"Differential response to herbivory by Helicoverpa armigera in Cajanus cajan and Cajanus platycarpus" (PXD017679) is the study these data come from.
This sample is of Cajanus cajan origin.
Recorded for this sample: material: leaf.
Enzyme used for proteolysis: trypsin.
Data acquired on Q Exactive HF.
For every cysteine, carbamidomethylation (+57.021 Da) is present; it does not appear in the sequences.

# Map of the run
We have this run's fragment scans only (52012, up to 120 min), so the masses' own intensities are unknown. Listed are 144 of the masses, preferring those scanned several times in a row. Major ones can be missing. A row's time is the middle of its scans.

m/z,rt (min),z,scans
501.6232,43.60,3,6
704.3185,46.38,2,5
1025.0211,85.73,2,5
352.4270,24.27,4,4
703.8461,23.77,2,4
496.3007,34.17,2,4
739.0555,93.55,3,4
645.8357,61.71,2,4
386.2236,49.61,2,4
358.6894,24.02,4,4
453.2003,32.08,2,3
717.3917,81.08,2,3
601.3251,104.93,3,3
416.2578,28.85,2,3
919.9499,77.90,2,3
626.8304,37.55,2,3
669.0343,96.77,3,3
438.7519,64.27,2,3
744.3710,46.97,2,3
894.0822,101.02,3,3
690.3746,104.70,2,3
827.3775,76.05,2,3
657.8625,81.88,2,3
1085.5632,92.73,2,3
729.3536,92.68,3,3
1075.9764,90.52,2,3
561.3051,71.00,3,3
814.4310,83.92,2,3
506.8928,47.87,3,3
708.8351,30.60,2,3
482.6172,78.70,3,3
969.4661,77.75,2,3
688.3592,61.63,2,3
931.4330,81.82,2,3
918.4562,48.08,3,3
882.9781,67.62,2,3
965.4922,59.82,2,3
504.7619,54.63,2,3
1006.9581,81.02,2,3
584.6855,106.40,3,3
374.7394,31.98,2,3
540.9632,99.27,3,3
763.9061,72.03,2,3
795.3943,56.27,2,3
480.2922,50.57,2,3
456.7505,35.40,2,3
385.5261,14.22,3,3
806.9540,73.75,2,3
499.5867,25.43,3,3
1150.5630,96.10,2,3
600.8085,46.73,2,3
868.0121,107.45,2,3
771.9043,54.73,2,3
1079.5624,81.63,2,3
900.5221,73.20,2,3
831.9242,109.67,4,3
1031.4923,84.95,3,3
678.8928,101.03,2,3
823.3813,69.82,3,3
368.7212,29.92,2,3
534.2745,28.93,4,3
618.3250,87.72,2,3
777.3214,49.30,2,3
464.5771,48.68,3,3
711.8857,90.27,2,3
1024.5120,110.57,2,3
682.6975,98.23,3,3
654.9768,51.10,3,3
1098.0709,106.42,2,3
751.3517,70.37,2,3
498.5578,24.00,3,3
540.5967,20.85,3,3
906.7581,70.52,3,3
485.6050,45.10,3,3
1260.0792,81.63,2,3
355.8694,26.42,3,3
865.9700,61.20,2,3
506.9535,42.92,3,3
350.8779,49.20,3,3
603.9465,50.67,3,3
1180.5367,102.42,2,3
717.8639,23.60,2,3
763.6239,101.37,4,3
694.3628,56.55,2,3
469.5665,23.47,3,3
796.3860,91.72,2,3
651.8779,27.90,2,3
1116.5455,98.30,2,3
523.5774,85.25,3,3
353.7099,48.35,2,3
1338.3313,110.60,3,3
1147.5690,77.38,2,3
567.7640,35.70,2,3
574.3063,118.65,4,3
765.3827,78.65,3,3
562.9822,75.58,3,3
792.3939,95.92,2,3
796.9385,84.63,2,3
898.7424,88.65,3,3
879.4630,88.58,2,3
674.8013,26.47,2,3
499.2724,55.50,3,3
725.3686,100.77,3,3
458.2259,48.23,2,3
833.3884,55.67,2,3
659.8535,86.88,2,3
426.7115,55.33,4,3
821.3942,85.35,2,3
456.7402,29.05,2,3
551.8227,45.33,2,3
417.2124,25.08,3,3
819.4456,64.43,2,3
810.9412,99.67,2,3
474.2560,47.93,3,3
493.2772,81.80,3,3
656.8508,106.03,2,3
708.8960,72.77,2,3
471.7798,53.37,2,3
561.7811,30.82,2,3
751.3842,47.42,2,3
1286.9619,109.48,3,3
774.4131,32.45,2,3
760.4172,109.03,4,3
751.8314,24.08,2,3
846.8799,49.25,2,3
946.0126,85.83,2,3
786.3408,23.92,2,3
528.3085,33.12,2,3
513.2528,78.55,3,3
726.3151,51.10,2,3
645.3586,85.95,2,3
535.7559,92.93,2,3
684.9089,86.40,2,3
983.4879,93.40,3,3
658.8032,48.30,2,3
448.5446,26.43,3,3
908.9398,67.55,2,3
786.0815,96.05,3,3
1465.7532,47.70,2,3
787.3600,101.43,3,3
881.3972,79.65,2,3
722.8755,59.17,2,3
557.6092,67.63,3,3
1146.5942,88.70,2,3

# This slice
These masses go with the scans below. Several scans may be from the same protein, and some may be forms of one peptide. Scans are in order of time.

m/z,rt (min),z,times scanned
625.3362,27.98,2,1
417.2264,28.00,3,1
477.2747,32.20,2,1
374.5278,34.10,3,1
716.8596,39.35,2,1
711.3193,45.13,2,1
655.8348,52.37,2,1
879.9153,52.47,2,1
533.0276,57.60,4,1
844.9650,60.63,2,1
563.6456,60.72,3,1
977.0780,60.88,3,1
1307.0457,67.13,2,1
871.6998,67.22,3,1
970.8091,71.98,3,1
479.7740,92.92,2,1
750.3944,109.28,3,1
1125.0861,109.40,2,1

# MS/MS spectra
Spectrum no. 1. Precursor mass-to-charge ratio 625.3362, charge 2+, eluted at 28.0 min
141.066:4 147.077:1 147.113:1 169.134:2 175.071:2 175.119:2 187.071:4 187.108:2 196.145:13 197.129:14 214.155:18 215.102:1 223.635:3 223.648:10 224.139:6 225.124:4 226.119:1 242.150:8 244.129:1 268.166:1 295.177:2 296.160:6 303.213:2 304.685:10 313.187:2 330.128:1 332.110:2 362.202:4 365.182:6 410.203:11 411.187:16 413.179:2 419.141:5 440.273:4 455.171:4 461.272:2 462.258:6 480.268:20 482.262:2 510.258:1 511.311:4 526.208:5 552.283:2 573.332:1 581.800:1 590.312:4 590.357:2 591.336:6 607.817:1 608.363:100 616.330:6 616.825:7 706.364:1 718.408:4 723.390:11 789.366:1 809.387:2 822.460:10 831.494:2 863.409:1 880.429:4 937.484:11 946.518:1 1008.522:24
Best hit: QLADVDPAHRK, 99%
Source protein: RNA-binding protein C660.15 family (KK1_005828, A0A151U1K8)
Peaks accounted for:
141.066 4 unknown
147.077 1 unknown
147.113 1 y1
169.134 2 unknown
175.071 2 unknown
175.119 2 unknown
187.071 4 int(AD)
187.108 2 int(DV-CO)
196.145 13 unknown
197.129 14 unknown
214.155 18 a2
215.102 1 int(DV)
223.635 3 unknown
223.648 10 unknown
224.139 6 b2-H2O
225.124 4 b2-NH3
226.119 1 unknown
242.150 8 b2
244.129 1 unknown
268.166 1 unknown
295.177 2 b3-H2O
296.160 6 b3-NH3
303.213 2 y2
304.685 10 y5^2
313.187 2 b3
330.128 1 int(DVD)
332.110 2 unknown
362.202 4 y6^2
365.182 6 unknown
410.203 11 b4-H2O
411.187 16 b4-NH3
413.179 2 unknown
419.141 5 unknown
440.273 4 y3
455.171 4 unknown
461.272 2 unknown
462.258 6 int(PAHR)
480.268 20 unknown
482.262 2 unknown
510.258 1 b5-NH3
511.311 4 y4
526.208 5 unknown
552.283 2 b10^2
573.332 1 unknown
581.800 1 unknown
590.312 4 unknown
590.357 2 unknown
591.336 6 y5-NH3
607.817 1 unknown
608.363 100 y5
616.330 6 prec-H2O^2
616.825 7 prec-NH3^2
706.364 1 y6-NH3
718.408 4 unknown
723.390 11 y6
789.366 1 unknown
809.387 2 unknown
822.460 10 y7
831.494 2 unknown
863.409 1 unknown
880.429 4 unknown
937.484 11 y8
946.518 1 unknown
1008.522 24 y9
Probably co-isolated: SSEDLKEVTNK (2+, m/z 625.32): b2 175.071, b4 419.141, y4 461.272, y5 590.312, y6 718.408, b7 789.366, y7 831.494, y8 946.518

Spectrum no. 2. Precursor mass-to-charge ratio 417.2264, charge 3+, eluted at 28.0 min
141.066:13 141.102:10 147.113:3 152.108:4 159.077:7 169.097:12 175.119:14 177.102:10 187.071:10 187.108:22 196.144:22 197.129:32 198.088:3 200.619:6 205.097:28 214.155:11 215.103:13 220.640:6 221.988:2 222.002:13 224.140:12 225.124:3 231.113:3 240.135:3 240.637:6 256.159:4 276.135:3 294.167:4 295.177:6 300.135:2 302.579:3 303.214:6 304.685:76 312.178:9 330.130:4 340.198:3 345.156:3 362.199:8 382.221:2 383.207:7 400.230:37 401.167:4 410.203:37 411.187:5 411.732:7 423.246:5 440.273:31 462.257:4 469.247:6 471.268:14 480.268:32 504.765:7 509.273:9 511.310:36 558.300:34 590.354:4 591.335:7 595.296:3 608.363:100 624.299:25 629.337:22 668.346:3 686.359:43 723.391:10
Same neutral mass as scan 1, in a different charge state and at about the same time. The peaks in common include that scan's y1, y2, y3, y4, y5, y5^2, y6 and y6^2.
Best hit: QLADVDPAHRK, 99%
Source protein: RNA-binding protein C660.15 family (KK1_005828, A0A151U1K8)
Peaks accounted for:
141.066 13 unknown
141.102 10 int(PA-CO)
147.113 3 y1
152.108 4 unknown
159.077 7 int(AD-CO)
169.097 12 int(PA)
175.119 14 unknown
177.102 10 unknown
187.071 10 int(AD)
187.108 22 int(DV-CO)
196.144 22 unknown
197.129 32 unknown
198.088 3 unknown
200.619 6 unknown
205.097 28 unknown
214.155 11 a2
215.103 13 int(DV)
220.640 6 y3^2
221.988 2 unknown
222.002 13 unknown
224.140 12 b2-H2O
225.124 3 b2-NH3
231.113 3 unknown
240.135 3 unknown
240.637 6 unknown
256.159 4 y4^2
276.135 3 unknown
294.167 4 int(HR)
295.177 6 b3-H2O
300.135 2 unknown
302.579 3 unknown
303.214 6 y2
304.685 76 y5^2
312.178 9 unknown
330.130 4 int(DVD)
340.198 3 unknown
345.156 3 unknown
362.199 8 y6^2
382.221 2 unknown
383.207 7 unknown
400.230 37 unknown
401.167 4 int(ADVD)
410.203 37 b4-H2O
411.187 5 b4-NH3
411.732 7 y7^2
423.246 5 y3-NH3
440.273 31 y3
462.257 4 int(PAHR)
469.247 6 y8^2
471.268 14 unknown
480.268 32 unknown
504.765 7 y9^2
509.273 9 b5-H2O
511.310 36 y4
558.300 34 unknown
590.354 4 unknown
591.335 7 y5-NH3
595.296 3 unknown
608.363 100 y5
624.299 25 b6-H2O
629.337 22 unknown
668.346 3 unknown
686.359 43 unknown
723.391 10 y6

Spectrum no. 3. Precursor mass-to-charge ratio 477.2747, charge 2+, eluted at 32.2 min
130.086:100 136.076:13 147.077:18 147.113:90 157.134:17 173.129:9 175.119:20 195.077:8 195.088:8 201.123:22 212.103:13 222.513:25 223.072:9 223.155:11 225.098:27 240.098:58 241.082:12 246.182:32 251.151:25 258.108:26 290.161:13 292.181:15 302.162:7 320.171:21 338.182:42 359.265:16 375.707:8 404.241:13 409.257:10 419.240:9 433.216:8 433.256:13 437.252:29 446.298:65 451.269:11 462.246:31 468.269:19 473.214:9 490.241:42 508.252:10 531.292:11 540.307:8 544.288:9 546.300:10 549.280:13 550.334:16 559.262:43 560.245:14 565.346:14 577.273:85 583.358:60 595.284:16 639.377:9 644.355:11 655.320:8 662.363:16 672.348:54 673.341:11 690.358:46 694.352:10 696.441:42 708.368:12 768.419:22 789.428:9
Best hit: EQLHSLVK, 99%
Source protein: RNA-binding protein C660.15 family (KK1_005828, A0A151U1K8)
Peaks accounted for:
130.086 100 y1-NH3
136.076 13 unknown
147.077 18 unknown
147.113 90 y1
157.134 17 unknown
173.129 9 int(SL-CO)
175.119 20 unknown
195.077 8 unknown
195.088 8 unknown
201.123 22 int(SL)
212.103 13 unknown
222.513 25 unknown
223.072 9 unknown
223.155 11 int(LH-CO)
225.098 27 int(HS)
240.098 58 b2-H2O
241.082 12 b2-NH3
246.182 32 y2
251.151 25 int(LH)
258.108 26 b2
290.161 13 unknown
292.181 15 y5^2
302.162 7 unknown
320.171 21 int(LHS-H2O)
338.182 42 int(LHS)
359.265 16 y3
375.707 8 unknown
404.241 13 y7-NH3^2
409.257 10 unknown
419.240 9 unknown
433.216 8 unknown
433.256 13 unknown
437.252 29 int(HSLV)
446.298 65 y4
451.269 11 int(LHSL)
462.246 31 unknown
468.269 19 prec-H2O^2
473.214 9 unknown
490.241 42 b4-H2O
508.252 10 b4
531.292 11 unknown
540.307 8 unknown
544.288 9 unknown
546.300 10 unknown
549.280 13 unknown
550.334 16 unknown
559.262 43 unknown
560.245 14 unknown
565.346 14 y5-H2O
577.273 85 b5-H2O
583.358 60 y5
595.284 16 b5
639.377 9 unknown
644.355 11 unknown
655.320 8 unknown
662.363 16 unknown
672.348 54 unknown
673.341 11 unknown
690.358 46 b6-H2O
694.352 10 unknown
696.441 42 y6
708.368 12 b6
768.419 22 unknown
789.428 9 b7-H2O

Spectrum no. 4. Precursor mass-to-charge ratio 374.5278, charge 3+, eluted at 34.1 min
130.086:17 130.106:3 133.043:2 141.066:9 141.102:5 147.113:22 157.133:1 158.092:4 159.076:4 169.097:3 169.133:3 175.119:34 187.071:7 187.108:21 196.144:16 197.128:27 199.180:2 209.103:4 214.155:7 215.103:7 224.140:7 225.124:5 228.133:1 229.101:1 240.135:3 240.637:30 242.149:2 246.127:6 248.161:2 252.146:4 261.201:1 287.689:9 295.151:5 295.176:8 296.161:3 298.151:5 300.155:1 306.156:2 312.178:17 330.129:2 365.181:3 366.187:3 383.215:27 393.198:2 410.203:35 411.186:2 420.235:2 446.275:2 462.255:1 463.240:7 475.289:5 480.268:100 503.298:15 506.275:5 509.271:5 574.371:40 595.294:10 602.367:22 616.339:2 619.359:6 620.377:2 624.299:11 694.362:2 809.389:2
Relative to scan 2, the neutral mass is about 128.10 Da lighter. Shifted by that mass, divided by the ion's charge: scan 2's y2 to 175.119 (y1 here), y3 to 312.178 (y2 here), y4 to 383.215 (y3 here), y5 to 480.268 (y4 here), y5^2 to 240.637 (y4^2 here).
Best hit: QLADVDPAHR, 99%
Source protein: RNA-binding protein C660.15 family (KK1_005828, A0A151U1K8)
Peaks accounted for:
130.086 17 unknown
130.106 3 unknown
133.043 2 unknown
141.066 9 unknown
141.102 5 int(PA-CO)
147.113 22 unknown
157.133 1 unknown
158.092 4 y1-NH3
159.076 4 int(AD-CO)
169.097 3 int(PA)
169.133 3 unknown
175.119 34 y1
187.071 7 int(AD)
187.108 21 int(DV-CO)
196.144 16 unknown
197.128 27 unknown
199.180 2 unknown
209.103 4 int(AH)
214.155 7 a2
215.103 7 int(DV)
224.140 7 b2-H2O
225.124 5 b2-NH3
228.133 1 unknown
229.101 1 unknown
240.135 3 unknown
240.637 30 y4^2
242.149 2 b2
246.127 6 unknown
248.161 2 unknown
252.146 4 unknown
261.201 1 unknown
287.689 9 unknown
295.151 5 y2-NH3
295.176 8 b3-H2O
296.161 3 b3-NH3
298.151 5 y5^2
300.155 1 int(LAD)
306.156 2 int(PAH)
312.178 17 y2
330.129 2 int(DVD)
365.181 3 unknown
366.187 3 y3-NH3
383.215 27 y3
393.198 2 unknown
410.203 35 b4-H2O
411.186 2 b4-NH3
420.235 2 unknown
446.275 2 unknown
462.255 1 y4-H2O
463.240 7 y4-NH3
475.289 5 unknown
480.268 100 y4
503.298 15 unknown
506.275 5 unknown
509.271 5 b5-H2O
574.371 40 unknown
595.294 10 y5
602.367 22 unknown
616.339 2 unknown
619.359 6 unknown
620.377 2 unknown
624.299 11 b6-H2O
694.362 2 y6
809.389 2 y7

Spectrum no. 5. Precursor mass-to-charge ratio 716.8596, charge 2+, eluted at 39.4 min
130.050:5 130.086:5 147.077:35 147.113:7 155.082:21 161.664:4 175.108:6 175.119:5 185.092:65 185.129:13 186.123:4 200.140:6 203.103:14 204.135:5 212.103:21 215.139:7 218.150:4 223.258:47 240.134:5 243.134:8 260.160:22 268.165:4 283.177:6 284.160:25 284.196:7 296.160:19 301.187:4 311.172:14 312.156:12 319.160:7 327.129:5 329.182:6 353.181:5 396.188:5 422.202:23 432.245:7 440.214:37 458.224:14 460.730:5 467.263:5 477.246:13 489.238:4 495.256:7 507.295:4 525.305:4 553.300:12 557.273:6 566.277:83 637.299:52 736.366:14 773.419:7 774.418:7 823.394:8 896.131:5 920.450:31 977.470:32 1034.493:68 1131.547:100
Best hit: TTVPGGPSVACSTAK, 99%
Source protein: Asparagine synthetase [glutamine-hydrolyzing] (KK1_019995, A0A151U9B1)
Peaks accounted for:
130.050 5 unknown
130.086 5 y1-NH3
147.077 35 unknown
147.113 7 y1
155.082 21 int(PG)
161.664 4 unknown
175.108 6 a2
175.119 5 unknown
185.092 65 b2-H2O
185.129 13 unknown
186.123 4 unknown
200.140 6 y2-H2O
203.103 14 b2
204.135 5 unknown
212.103 21 int(PGG)
215.139 7 unknown
218.150 4 y2
223.258 47 unknown
240.134 5 unknown
243.134 8 unknown
260.160 22 unknown
268.165 4 unknown
283.177 6 unknown
284.160 25 b3-H2O
284.196 7 unknown
296.160 19 unknown
301.187 4 y3-H2O
311.172 14 int(VPGG)
312.156 12 unknown
319.160 7 unknown
327.129 5 unknown
329.182 6 unknown
353.181 5 unknown
396.188 5 int(PGGPS)
422.202 23 unknown
432.245 7 unknown
440.214 37 unknown
458.224 14 unknown
460.730 5 y9^2
467.263 5 unknown
477.246 13 unknown
489.238 4 y10^2
495.256 7 b6-H2O
507.295 4 unknown
525.305 4 unknown
553.300 12 unknown
557.273 6 y12-H2O^2
566.277 83 y12^2
637.299 52 y6
736.366 14 y7
773.419 7 unknown
774.418 7 unknown
823.394 8 y8
896.131 5 unknown
920.450 31 y9
977.470 32 y10
1034.493 68 y11
1131.547 100 y12

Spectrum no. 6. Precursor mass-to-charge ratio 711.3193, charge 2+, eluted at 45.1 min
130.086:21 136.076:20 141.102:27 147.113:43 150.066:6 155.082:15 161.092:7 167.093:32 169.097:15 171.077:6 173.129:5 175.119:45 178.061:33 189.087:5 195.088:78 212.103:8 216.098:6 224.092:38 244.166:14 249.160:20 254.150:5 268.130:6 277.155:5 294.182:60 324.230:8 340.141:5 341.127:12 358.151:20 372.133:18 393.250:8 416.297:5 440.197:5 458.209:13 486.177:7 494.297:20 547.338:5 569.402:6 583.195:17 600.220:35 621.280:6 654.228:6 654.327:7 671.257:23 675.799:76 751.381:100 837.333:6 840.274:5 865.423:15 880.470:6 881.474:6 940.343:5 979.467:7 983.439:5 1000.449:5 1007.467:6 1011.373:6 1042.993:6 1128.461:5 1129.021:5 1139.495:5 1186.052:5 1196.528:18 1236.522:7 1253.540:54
Best hit: APGGCNNPCTVFK, 99%
Source protein: Osmotin-like protein OSM34 (KK1_013590, A0A151TJU2)
Peaks accounted for:
130.086 21 y1-NH3
136.076 20 unknown
141.102 27 a2
147.113 43 y1
150.066 6 unknown
155.082 15 int(PG)
161.092 7 unknown
167.093 32 unknown
169.097 15 b2
171.077 6 unknown
173.129 5 unknown
175.119 45 unknown
178.061 33 unknown
189.087 5 unknown
195.088 78 unknown
212.103 8 int(NP)
216.098 6 unknown
224.092 38 unknown
244.166 14 unknown
249.160 20 unknown
254.150 5 unknown
268.130 6 unknown
277.155 5 y2-NH3
294.182 60 y2
324.230 8 unknown
340.141 5 unknown
341.127 12 unknown
358.151 20 unknown
372.133 18 int(NPC)
393.250 8 y3
416.297 5 unknown
440.197 5 unknown
458.209 13 int(PCTV)
486.177 7 int(CNNP)
494.297 20 y4
547.338 5 unknown
569.402 6 unknown
583.195 17 unknown
600.220 35 int(PGGCNN)
621.280 6 unknown
654.228 6 b7-NH3
654.327 7 y5
671.257 23 b7
675.799 76 y12^2
751.381 100 y6
837.333 6 unknown
840.274 5 unknown
865.423 15 y7
880.470 6 unknown
881.474 6 unknown
940.343 5 unknown
979.467 7 y8
983.439 5 unknown
1000.449 5 unknown
1007.467 6 unknown
1011.373 6 b10-H2O
1042.993 6 unknown
1128.461 5 b11
1129.021 5 unknown
1139.495 5 y9
1186.052 5 unknown
1196.528 18 y10
1236.522 7 y11-NH3
1253.540 54 y11

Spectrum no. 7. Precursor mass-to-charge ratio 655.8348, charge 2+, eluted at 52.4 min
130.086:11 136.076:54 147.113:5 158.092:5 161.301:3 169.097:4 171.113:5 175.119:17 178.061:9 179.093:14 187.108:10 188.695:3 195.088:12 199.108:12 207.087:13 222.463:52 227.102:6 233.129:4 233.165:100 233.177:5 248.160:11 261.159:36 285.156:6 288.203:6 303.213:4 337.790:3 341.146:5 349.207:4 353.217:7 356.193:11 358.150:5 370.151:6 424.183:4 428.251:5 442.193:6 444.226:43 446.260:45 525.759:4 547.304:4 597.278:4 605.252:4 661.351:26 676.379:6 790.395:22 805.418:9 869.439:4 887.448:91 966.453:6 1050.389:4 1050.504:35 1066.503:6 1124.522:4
Best hit: FIYPENTPTTK, 99%
Source protein: Asparagine synthetase [glutamine-hydrolyzing] (KK1_019995, A0A151U9B1)
Peaks accounted for:
130.086 11 y1-NH3
136.076 54 Imm-Y
147.113 5 y1
158.092 5 unknown
161.301 3 unknown
169.097 4 unknown
171.113 5 int(TP-CO)
175.119 17 unknown
178.061 9 unknown
179.093 14 unknown
187.108 10 unknown
188.695 3 unknown
195.088 12 unknown
199.108 12 int(TP)
207.087 13 unknown
222.463 52 unknown
227.102 6 int(PE)
233.129 4 unknown
233.165 100 a2
233.177 5 unknown
248.160 11 y2
261.159 36 b2
285.156 6 unknown
288.203 6 unknown
303.213 4 unknown
337.790 3 unknown
341.146 5 int(PEN)
349.207 4 y3
353.217 7 unknown
356.193 11 unknown
358.150 5 unknown
370.151 6 unknown
424.183 4 unknown
428.251 5 y4-H2O
442.193 6 int(PENT)
444.226 43 y8^2
446.260 45 y4
525.759 4 y9^2
547.304 4 y5
597.278 4 unknown
605.252 4 unknown
661.351 26 y6
676.379 6 unknown
790.395 22 y7
805.418 9 unknown
869.439 4 y8-H2O
887.448 91 y8
966.453 6 unknown
1050.389 4 unknown
1050.504 35 y9
1066.503 6 unknown
1124.522 4 unknown

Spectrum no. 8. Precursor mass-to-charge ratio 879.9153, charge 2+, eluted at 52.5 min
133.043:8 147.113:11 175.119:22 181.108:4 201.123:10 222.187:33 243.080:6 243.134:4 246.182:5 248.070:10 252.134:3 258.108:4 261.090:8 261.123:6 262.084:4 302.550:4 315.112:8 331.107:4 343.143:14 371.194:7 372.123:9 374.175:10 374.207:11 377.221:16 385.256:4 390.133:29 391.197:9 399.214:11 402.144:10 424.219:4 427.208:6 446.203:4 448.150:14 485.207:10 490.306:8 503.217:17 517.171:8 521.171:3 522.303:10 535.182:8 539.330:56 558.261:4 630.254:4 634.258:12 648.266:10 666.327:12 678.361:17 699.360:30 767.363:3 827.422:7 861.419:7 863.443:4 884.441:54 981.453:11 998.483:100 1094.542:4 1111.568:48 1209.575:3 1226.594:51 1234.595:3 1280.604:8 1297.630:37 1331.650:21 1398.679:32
Best hit: ISCTADINGQCPGPLR, 99%
Source protein: Osmotin-like protein OSM34 (KK1_013590, A0A151TJU2)
Peaks accounted for:
133.043 8 Imm-C(cam)
147.113 11 unknown
175.119 22 y1
181.108 4 unknown
201.123 10 b2
222.187 33 unknown
243.080 6 unknown
243.134 4 unknown
246.182 5 unknown
248.070 10 int(SC)
252.134 3 int(PGP)
258.108 4 unknown
261.090 8 unknown
261.123 6 unknown
262.084 4 int(CT)
302.550 4 unknown
315.112 8 int(CPG)
331.107 4 unknown
343.143 14 b3-H2O
371.194 7 unknown
372.123 9 unknown
374.175 10 unknown
374.207 11 unknown
377.221 16 unknown
385.256 4 y3
390.133 29 unknown
391.197 9 unknown
399.214 11 unknown
402.144 10 unknown
424.219 4 unknown
427.208 6 unknown
446.203 4 unknown
448.150 14 int(CTAD)
485.207 10 unknown
490.306 8 unknown
503.217 17 unknown
517.171 8 unknown
521.171 3 unknown
522.303 10 y5-NH3
535.182 8 unknown
539.330 56 y5
558.261 4 unknown
630.254 4 b6-H2O
634.258 12 unknown
648.266 10 b6
666.327 12 unknown
678.361 17 unknown
699.360 30 y6
767.363 3 unknown
827.422 7 y7
861.419 7 unknown
863.443 4 unknown
884.441 54 y8
981.453 11 y9-NH3
998.483 100 y9
1094.542 4 y10-NH3
1111.568 48 y10
1209.575 3 y11-NH3
1226.594 51 y11
1234.595 3 unknown
1280.604 8 y12-NH3
1297.630 37 y12
1331.650 21 unknown
1398.679 32 y13

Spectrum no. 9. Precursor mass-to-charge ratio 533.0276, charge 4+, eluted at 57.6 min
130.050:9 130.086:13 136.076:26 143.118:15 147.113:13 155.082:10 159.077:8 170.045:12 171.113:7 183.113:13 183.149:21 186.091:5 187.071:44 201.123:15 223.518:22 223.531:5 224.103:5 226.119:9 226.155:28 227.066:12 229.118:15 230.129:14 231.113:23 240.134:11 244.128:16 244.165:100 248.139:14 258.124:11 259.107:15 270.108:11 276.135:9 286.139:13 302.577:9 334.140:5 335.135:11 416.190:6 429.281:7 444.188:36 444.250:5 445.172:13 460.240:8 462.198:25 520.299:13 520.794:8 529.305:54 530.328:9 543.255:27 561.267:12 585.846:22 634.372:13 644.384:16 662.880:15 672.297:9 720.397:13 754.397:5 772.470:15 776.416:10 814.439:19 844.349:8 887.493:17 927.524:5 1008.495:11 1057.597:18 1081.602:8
Best hit: QFGEVEDGPLGLDKNTGKPK, 99%
Source protein: RNA-binding protein C660.15 family (KK1_005828, A0A151U1K8)
Peaks accounted for:
130.050 9 unknown
130.086 13 y1-NH3
136.076 26 unknown
143.118 15 int(LG-CO)
147.113 13 y1
155.082 10 int(GP)
159.077 8 int(TG)
170.045 12 unknown
171.113 7 int(LG)
183.113 13 unknown
183.149 21 unknown
186.091 5 unknown
187.071 44 int(GE)
201.123 15 int(EV-CO)
223.518 22 unknown
223.531 5 unknown
224.103 5 unknown
226.119 9 unknown
226.155 28 y2-H2O
227.066 12 unknown
229.118 15 int(EV)
230.129 14 unknown
231.113 23 unknown
240.134 11 unknown
244.128 16 int(DK)
244.165 100 y2
248.139 14 a2
258.124 11 b2-H2O
259.107 15 b2-NH3
270.108 11 int(DGP)
276.135 9 b2
286.139 13 int(GEV)
302.577 9 unknown
334.140 5 int(FGE)
335.135 11 unknown
416.190 6 unknown
429.281 7 y4
444.188 36 b4-H2O
444.250 5 y8^2
445.172 13 b4-NH3
460.240 8 unknown
462.198 25 b4
520.299 13 y10-H2O^2
520.794 8 y10-NH3^2
529.305 54 y10^2
530.328 9 y5
543.255 27 b5-H2O
561.267 12 b5
585.846 22 y11^2
634.372 13 y12^2
644.384 16 unknown
662.880 15 y13^2
672.297 9 b6-H2O
720.397 13 y14^2
754.397 5 unknown
772.470 15 y7
776.416 10 unknown
814.439 19 unknown
844.349 8 b8-H2O
887.493 17 y8
927.524 5 unknown
1008.495 11 unknown
1057.597 18 y10
1081.602 8 unknown

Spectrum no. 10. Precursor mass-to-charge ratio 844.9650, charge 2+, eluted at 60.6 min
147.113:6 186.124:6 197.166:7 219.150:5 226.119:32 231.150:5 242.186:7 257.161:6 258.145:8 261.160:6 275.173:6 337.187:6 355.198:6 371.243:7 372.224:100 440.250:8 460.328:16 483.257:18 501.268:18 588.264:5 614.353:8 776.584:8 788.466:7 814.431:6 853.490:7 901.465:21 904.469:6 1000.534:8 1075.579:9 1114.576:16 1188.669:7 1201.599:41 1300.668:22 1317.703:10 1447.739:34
Best hit: KIFVSNVSAEIEPQK, 99%
Source protein: RNA-binding protein C660.15 family (KK1_005828, A0A151U1K8)
Peaks accounted for:
147.113 6 y1
186.124 6 unknown
197.166 7 unknown
219.150 5 unknown
226.119 32 int(PQ)
231.150 5 unknown
242.186 7 b2
257.161 6 y2-H2O
258.145 8 y2-NH3
261.160 6 int(IF)
275.173 6 y2
337.187 6 unknown
355.198 6 y3-NH3
371.243 7 b3-H2O
372.224 100 y3
440.250 8 unknown
460.328 16 unknown
483.257 18 y4-H2O
501.268 18 y4
588.264 5 unknown
614.353 8 y5
776.584 8 unknown
788.466 7 b7
814.431 6 y7
853.490 7 unknown
901.465 21 y8
904.469 6 unknown
1000.534 8 y9
1075.579 9 b10
1114.576 16 y10
1188.669 7 b11
1201.599 41 y11
1300.668 22 y12
1317.703 10 b12
1447.739 34 y13

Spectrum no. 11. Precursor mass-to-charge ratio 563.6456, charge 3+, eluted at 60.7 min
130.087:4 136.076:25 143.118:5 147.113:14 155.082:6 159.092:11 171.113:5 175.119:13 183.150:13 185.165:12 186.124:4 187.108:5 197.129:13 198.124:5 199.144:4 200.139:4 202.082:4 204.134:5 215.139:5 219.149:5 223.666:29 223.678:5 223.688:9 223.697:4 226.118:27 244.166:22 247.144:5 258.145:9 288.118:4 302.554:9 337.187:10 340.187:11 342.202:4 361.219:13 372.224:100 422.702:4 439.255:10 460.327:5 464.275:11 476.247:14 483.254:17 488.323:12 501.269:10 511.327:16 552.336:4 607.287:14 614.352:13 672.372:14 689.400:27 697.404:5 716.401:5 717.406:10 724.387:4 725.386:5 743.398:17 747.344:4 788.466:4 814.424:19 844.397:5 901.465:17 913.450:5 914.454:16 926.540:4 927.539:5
Same neutral mass as scan 10, at another charge and at about the same time. Shared peaks include that scan's b7, y1, y3, y4, y5, y7 and y8.
Best hit: KIFVSNVSAEIEPQK, 99%
Source protein: RNA-binding protein C660.15 family (KK1_005828, A0A151U1K8)
Peaks accounted for:
130.087 4 y1-NH3
136.076 25 unknown
143.118 5 unknown
147.113 14 y1
155.082 6 unknown
159.092 11 unknown
171.113 5 unknown
175.119 13 unknown
183.150 13 unknown
185.165 12 unknown
186.124 4 b3-H2O^2
187.108 5 int(VS)
197.129 13 unknown
198.124 5 int(PQ-CO)
199.144 4 unknown
200.139 4 unknown
202.082 4 int(SN)
204.134 5 unknown
215.139 5 unknown
219.149 5 int(FV-CO)
223.666 29 unknown
223.678 5 unknown
223.688 9 unknown
223.697 4 unknown
226.118 27 int(PQ)
244.166 22 unknown
247.144 5 int(FV)
258.145 9 y2-NH3
288.118 4 int(SAE)
302.554 9 unknown
337.187 10 unknown
340.187 11 int(IEP)
342.202 4 unknown
361.219 13 unknown
372.224 100 y3
422.702 4 unknown
439.255 10 unknown
460.327 5 a4
464.275 11 unknown
476.247 14 unknown
483.254 17 y4-H2O
488.323 12 b4
501.269 10 y4
511.327 16 unknown
552.336 4 unknown
607.287 14 unknown
614.352 13 y5
672.372 14 b6-NH3
689.400 27 b6
697.404 5 unknown
716.401 5 unknown
717.406 10 unknown
724.387 4 unknown
725.386 5 y6-H2O
743.398 17 y6
747.344 4 unknown
788.466 4 b7
814.424 19 y7
844.397 5 unknown
901.465 17 y8
913.450 5 unknown
914.454 16 unknown
926.540 4 unknown
927.539 5 unknown

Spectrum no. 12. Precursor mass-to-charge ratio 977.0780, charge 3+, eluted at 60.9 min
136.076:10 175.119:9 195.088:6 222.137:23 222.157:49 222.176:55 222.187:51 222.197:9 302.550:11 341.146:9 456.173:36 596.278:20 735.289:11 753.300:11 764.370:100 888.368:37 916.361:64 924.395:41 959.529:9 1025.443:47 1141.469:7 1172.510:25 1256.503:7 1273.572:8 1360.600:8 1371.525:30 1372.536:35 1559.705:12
Best hit: CRDAYSYPQDDPTSTFTCPAGSNYR, 99%
Source protein: Osmotin-like protein OSM34 (KK1_013590, A0A151TJU2)
Peaks accounted for:
136.076 10 Imm-Y
175.119 9 y1
195.088 6 unknown
222.137 23 unknown
222.157 49 unknown
222.176 55 unknown
222.187 51 unknown
222.197 9 unknown
302.550 11 unknown
341.146 9 int(PQD)
456.173 36 int(PQDD)
596.278 20 y5
735.289 11 b6-H2O
753.300 11 b6
764.370 100 y7
888.368 37 a7
916.361 64 b7
924.395 41 y8
959.529 9 unknown
1025.443 47 y9
1141.469 7 b9
1172.510 25 y10
1256.503 7 b10
1273.572 8 y11
1360.600 8 y12
1371.525 30 b11
1372.536 35 b11 isotope
1559.705 12 unknown

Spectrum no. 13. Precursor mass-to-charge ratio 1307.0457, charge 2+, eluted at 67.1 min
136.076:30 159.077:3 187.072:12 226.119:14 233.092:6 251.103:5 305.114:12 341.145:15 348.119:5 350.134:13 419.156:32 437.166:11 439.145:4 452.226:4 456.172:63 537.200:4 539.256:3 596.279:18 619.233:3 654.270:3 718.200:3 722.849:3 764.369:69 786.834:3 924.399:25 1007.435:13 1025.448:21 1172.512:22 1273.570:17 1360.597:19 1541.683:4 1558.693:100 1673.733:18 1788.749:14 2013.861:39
Compared with scan 12, the neutral mass is about 316.14 Da lighter. Recurring here: that scan's y5, y7, y8, y9, y10, y11 and y12. Moved by the same mass: that scan's b6 to 437.166 (b4 here).
Best hit: DAYSYPQDDPTSTFTCPAGSNYR, 99%
Source protein: Osmotin-like protein OSM34 (KK1_013590, A0A151TJU2)
Peaks accounted for:
136.076 30 Imm-Y
159.077 3 a2
187.072 12 b2
226.119 14 int(PQ)
233.092 6 int(YS-H2O)
251.103 5 int(YS)
305.114 12 unknown
341.145 15 int(PQD)
348.119 5 unknown
350.134 13 b3
419.156 32 b4-H2O
437.166 11 b4
439.145 4 unknown
452.226 4 y3
456.172 63 int(PQDD)
537.200 4 unknown
539.256 3 y4
596.279 18 y5
619.233 3 unknown
654.270 3 int(PQDDPT)
718.200 3 unknown
722.849 3 unknown
764.369 69 y7
786.834 3 unknown
924.399 25 y8
1007.435 13 y18^2
1025.448 21 y9
1172.512 22 y10
1273.570 17 y11
1360.597 19 y12
1541.683 4 y14-NH3
1558.693 100 y14
1673.733 18 y15
1788.749 14 y16
2013.861 39 y18

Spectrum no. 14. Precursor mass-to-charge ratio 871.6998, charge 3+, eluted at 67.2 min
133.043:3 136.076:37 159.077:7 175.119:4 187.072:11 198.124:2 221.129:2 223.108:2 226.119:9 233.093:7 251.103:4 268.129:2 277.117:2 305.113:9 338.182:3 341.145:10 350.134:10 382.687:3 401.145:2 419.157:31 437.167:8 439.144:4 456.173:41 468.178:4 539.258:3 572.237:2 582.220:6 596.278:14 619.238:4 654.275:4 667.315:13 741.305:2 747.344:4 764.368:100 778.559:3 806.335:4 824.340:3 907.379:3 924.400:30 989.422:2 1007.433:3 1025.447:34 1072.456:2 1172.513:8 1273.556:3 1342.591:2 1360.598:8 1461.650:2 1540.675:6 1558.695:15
Same neutral mass as scan 13, at another charge and at about the same time. Shared peaks include scan 13's y7, y8, y9, y10, y11, y12, y14 and y18^2.
Best hit: DAYSYPQDDPTSTFTCPAGSNYR, 99%
Source protein: Osmotin-like protein OSM34 (KK1_013590, A0A151TJU2)
Peaks accounted for:
133.043 3 Imm-C(cam)
136.076 37 Imm-Y
159.077 7 a2
175.119 4 y1
187.072 11 b2
198.124 2 int(PQ-CO)
221.129 2 unknown
223.108 2 int(YS-CO)
226.119 9 int(PQ)
233.093 7 int(YS-H2O)
251.103 4 int(YS)
268.129 2 unknown
277.117 2 unknown
305.113 9 unknown
338.182 3 y2
341.145 10 int(PQD)
350.134 10 b3
382.687 3 y7^2
401.145 2 unknown
419.157 31 b4-H2O
437.167 8 b4
439.144 4 unknown
456.173 41 int(PQDD)
468.178 4 unknown
539.258 3 y4
572.237 2 unknown
582.220 6 b5-H2O
596.278 14 y5
619.238 4 unknown
654.275 4 int(PQDDPT)
667.315 13 y6
741.305 2 unknown
747.344 4 y7-NH3
764.368 100 y7
778.559 3 unknown
806.335 4 unknown
824.340 3 unknown
907.379 3 y8-NH3
924.400 30 y8
989.422 2 unknown
1007.433 3 y18^2
1025.447 34 y9
1072.456 2 unknown
1172.513 8 y10
1273.556 3 y11
1342.591 2 y12-H2O
1360.598 8 y12
1461.650 2 y13
1540.675 6 y14-H2O
1558.695 15 y14

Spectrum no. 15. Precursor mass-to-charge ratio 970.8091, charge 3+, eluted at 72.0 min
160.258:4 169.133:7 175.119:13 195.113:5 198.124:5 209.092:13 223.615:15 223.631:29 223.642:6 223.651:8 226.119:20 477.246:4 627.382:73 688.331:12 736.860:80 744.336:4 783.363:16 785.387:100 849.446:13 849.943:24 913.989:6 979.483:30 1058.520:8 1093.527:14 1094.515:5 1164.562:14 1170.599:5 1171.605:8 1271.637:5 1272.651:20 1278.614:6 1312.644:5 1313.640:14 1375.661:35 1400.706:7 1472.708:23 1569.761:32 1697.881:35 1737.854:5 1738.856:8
Best hit: TTSCQLASAGPVPAPPPNANPVSEYTQR, 90%
Source protein: RNA-binding protein C660.15 family (KK1_005828, A0A151U1K8)
Peaks accounted for:
160.258 4 unknown
169.133 7 unknown
175.119 13 y1
195.113 5 int(PP)
198.124 5 unknown
209.092 13 unknown
223.615 15 unknown
223.631 29 unknown
223.642 6 unknown
223.651 8 unknown
226.119 20 int(AGP)
477.246 4 int(PPPNA)
627.382 73 unknown
688.331 12 y12^2
736.860 80 y13^2
744.336 4 b7-H2O
783.363 16 y6
785.387 100 y14^2
849.446 13 unknown
849.943 24 unknown
913.989 6 unknown
979.483 30 y8
1058.520 8 unknown
1093.527 14 y9
1094.515 5 unknown
1164.562 14 y10
1170.599 5 unknown
1171.605 8 unknown
1271.637 5 unknown
1272.651 20 unknown
1278.614 6 y11
1312.644 5 unknown
1313.640 14 unknown
1375.661 35 y12
1400.706 7 unknown
1472.708 23 y13
1569.761 32 y14
1697.881 35 unknown
1737.854 5 y16
1738.856 8 y16 isotope

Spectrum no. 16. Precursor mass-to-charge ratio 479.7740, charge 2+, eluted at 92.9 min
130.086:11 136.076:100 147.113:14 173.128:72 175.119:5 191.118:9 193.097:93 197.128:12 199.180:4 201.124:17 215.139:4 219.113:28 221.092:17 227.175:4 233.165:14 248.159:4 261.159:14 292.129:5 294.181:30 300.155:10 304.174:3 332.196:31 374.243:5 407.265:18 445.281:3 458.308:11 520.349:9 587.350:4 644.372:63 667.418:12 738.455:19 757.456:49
Best hit: GYAFILFK, 99%
Source protein: RNA-binding protein C660.15 family (KK1_005828, A0A151U1K8)
Peaks accounted for:
130.086 11 y1-NH3
136.076 100 Imm-Y
147.113 14 y1
173.128 72 unknown
175.119 5 unknown
191.118 9 int(AF-CO)
193.097 93 a2
197.128 12 unknown
199.180 4 int(IL-CO)
201.124 17 unknown
215.139 4 unknown
219.113 28 int(AF)
221.092 17 b2
227.175 4 int(IL)
233.165 14 int(FI-CO)
248.159 4 unknown
261.159 14 int(FI)
292.129 5 b3
294.181 30 y2
300.155 10 unknown
304.174 3 unknown
332.196 31 int(AFI)
374.243 5 int(FIL)
407.265 18 y3
445.281 3 int(AFIL)
458.308 11 unknown
520.349 9 y4
587.350 4 unknown
644.372 63 unknown
667.418 12 y5
738.455 19 y6
757.456 49 unknown

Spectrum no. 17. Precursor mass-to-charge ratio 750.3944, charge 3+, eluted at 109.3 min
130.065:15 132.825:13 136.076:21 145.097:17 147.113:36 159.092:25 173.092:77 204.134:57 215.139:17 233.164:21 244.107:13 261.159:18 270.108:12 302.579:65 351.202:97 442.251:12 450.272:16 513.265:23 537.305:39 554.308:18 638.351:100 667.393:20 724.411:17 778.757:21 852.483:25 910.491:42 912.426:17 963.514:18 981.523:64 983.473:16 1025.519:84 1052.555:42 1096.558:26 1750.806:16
Best hit: IFVHGLGWDATAETLTSVFGK, 99%
Source protein: RNA-binding protein C660.15 family (KK1_005828, A0A151U1K8)
Peaks accounted for:
130.065 15 unknown
132.825 13 unknown
136.076 21 unknown
145.097 17 int(AT-CO)
147.113 36 y1
159.092 25 Imm-W
173.092 77 int(AT)
204.134 57 y2
215.139 17 int(TL)
233.164 21 a2
244.107 13 int(GW)
261.159 18 b2
270.108 12 unknown
302.579 65 unknown
351.202 97 y3
442.251 12 unknown
450.272 16 y4
513.265 23 b9^2
537.305 39 y5
554.308 18 b5
638.351 100 y6
667.393 20 b6
724.411 17 b7
778.757 21 unknown
852.483 25 y8
910.491 42 b8
912.426 17 unknown
963.514 18 y9-H2O
981.523 64 y9
983.473 16 unknown
1025.519 84 b9
1052.555 42 y10
1096.558 26 b10
1750.806 16 unknown

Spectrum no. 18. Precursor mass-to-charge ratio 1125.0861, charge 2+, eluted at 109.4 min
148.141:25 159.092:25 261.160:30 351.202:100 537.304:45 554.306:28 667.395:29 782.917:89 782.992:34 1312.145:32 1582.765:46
Same neutral mass as scan 17, in a different charge state and at about the same time. Recurring here: scan 17's b2, b5, b6, y3 and y5.
Best hit: IFVHGLGWDATAETLTSVFGK, 90%
Source protein: RNA-binding protein C660.15 family (KK1_005828, A0A151U1K8)
Peaks accounted for:
148.141 25 unknown
159.092 25 Imm-W
261.160 30 b2
351.202 100 y3
537.304 45 y5
554.306 28 b5
667.395 29 b6
782.917 89 unknown
782.992 34 unknown
1312.145 32 unknown
1582.765 46 y15

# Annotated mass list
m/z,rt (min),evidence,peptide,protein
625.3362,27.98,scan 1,QLADVDPAHRK,RNA-binding protein C660.15 family (A0A151U1K8)
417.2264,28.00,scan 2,QLADVDPAHRK,RNA-binding protein C660.15 family (A0A151U1K8)
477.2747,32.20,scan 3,EQLHSLVK,RNA-binding protein C660.15 family (A0A151U1K8)
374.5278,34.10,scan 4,QLADVDPAHR,RNA-binding protein C660.15 family (A0A151U1K8)
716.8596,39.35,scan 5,TTVPGGPSVACSTAK,Asparagine synthetase [glutamine-hydrolyzing] (A0A151U9B1)
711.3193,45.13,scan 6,APGGCNNPCTVFK,Osmotin-like protein OSM34 (A0A151TJU2)
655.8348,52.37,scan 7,FIYPENTPTTK,Asparagine synthetase [glutamine-hydrolyzing] (A0A151U9B1)
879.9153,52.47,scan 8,ISCTADINGQCPGPLR,Osmotin-like protein OSM34 (A0A151TJU2)
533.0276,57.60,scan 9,QFGEVEDGPLGLDKNTGKPK,RNA-binding protein C660.15 family (A0A151U1K8)
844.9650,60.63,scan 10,KIFVSNVSAEIEPQK,RNA-binding protein C660.15 family (A0A151U1K8)
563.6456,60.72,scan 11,KIFVSNVSAEIEPQK,RNA-binding protein C660.15 family (A0A151U1K8)
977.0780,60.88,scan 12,CRDAYSYPQDDPTSTFTCPAGSNYR,Osmotin-like protein OSM34 (A0A151TJU2)
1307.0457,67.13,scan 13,DAYSYPQDDPTSTFTCPAGSNYR,Osmotin-like protein OSM34 (A0A151TJU2)
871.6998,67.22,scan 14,DAYSYPQDDPTSTFTCPAGSNYR,Osmotin-like protein OSM34 (A0A151TJU2)
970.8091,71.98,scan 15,TTSCQLASAGPVPAPPPNANPVSEYTQR,RNA-binding protein C660.15 family (A0A151U1K8)
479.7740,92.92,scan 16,GYAFILFK,RNA-binding protein C660.15 family (A0A151U1K8)
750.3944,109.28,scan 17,IFVHGLGWDATAETLTSVFGK,RNA-binding protein C660.15 family (A0A151U1K8)
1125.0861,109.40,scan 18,IFVHGLGWDATAETLTSVFGK,RNA-binding protein C660.15 family (A0A151U1K8)

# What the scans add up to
- Scans 1, 2, 3, 4, 9, 10, 11, 15, 16, 17 and 18: 8 peptides of RNA-binding protein C660.15 family (KK1_005828, A0A151U1K8). These scans cover residues 130-137, 152-183, 203-210, 230-272 and 279-298 of its 488 residues.
- Scans 5 and 7: 2 peptides of Asparagine synthetase [glutamine-hydrolyzing] (KK1_019995, A0A151U9B1). These scans cover residues 466-476 and 496-510 of its 552 residues.
- Scans 6, 8, 12, 13 and 14: 4 peptides of Osmotin-like protein OSM34 (KK1_013590, A0A151TJU2). These scans cover residues 79-107 and 133-157 of its 179 residues.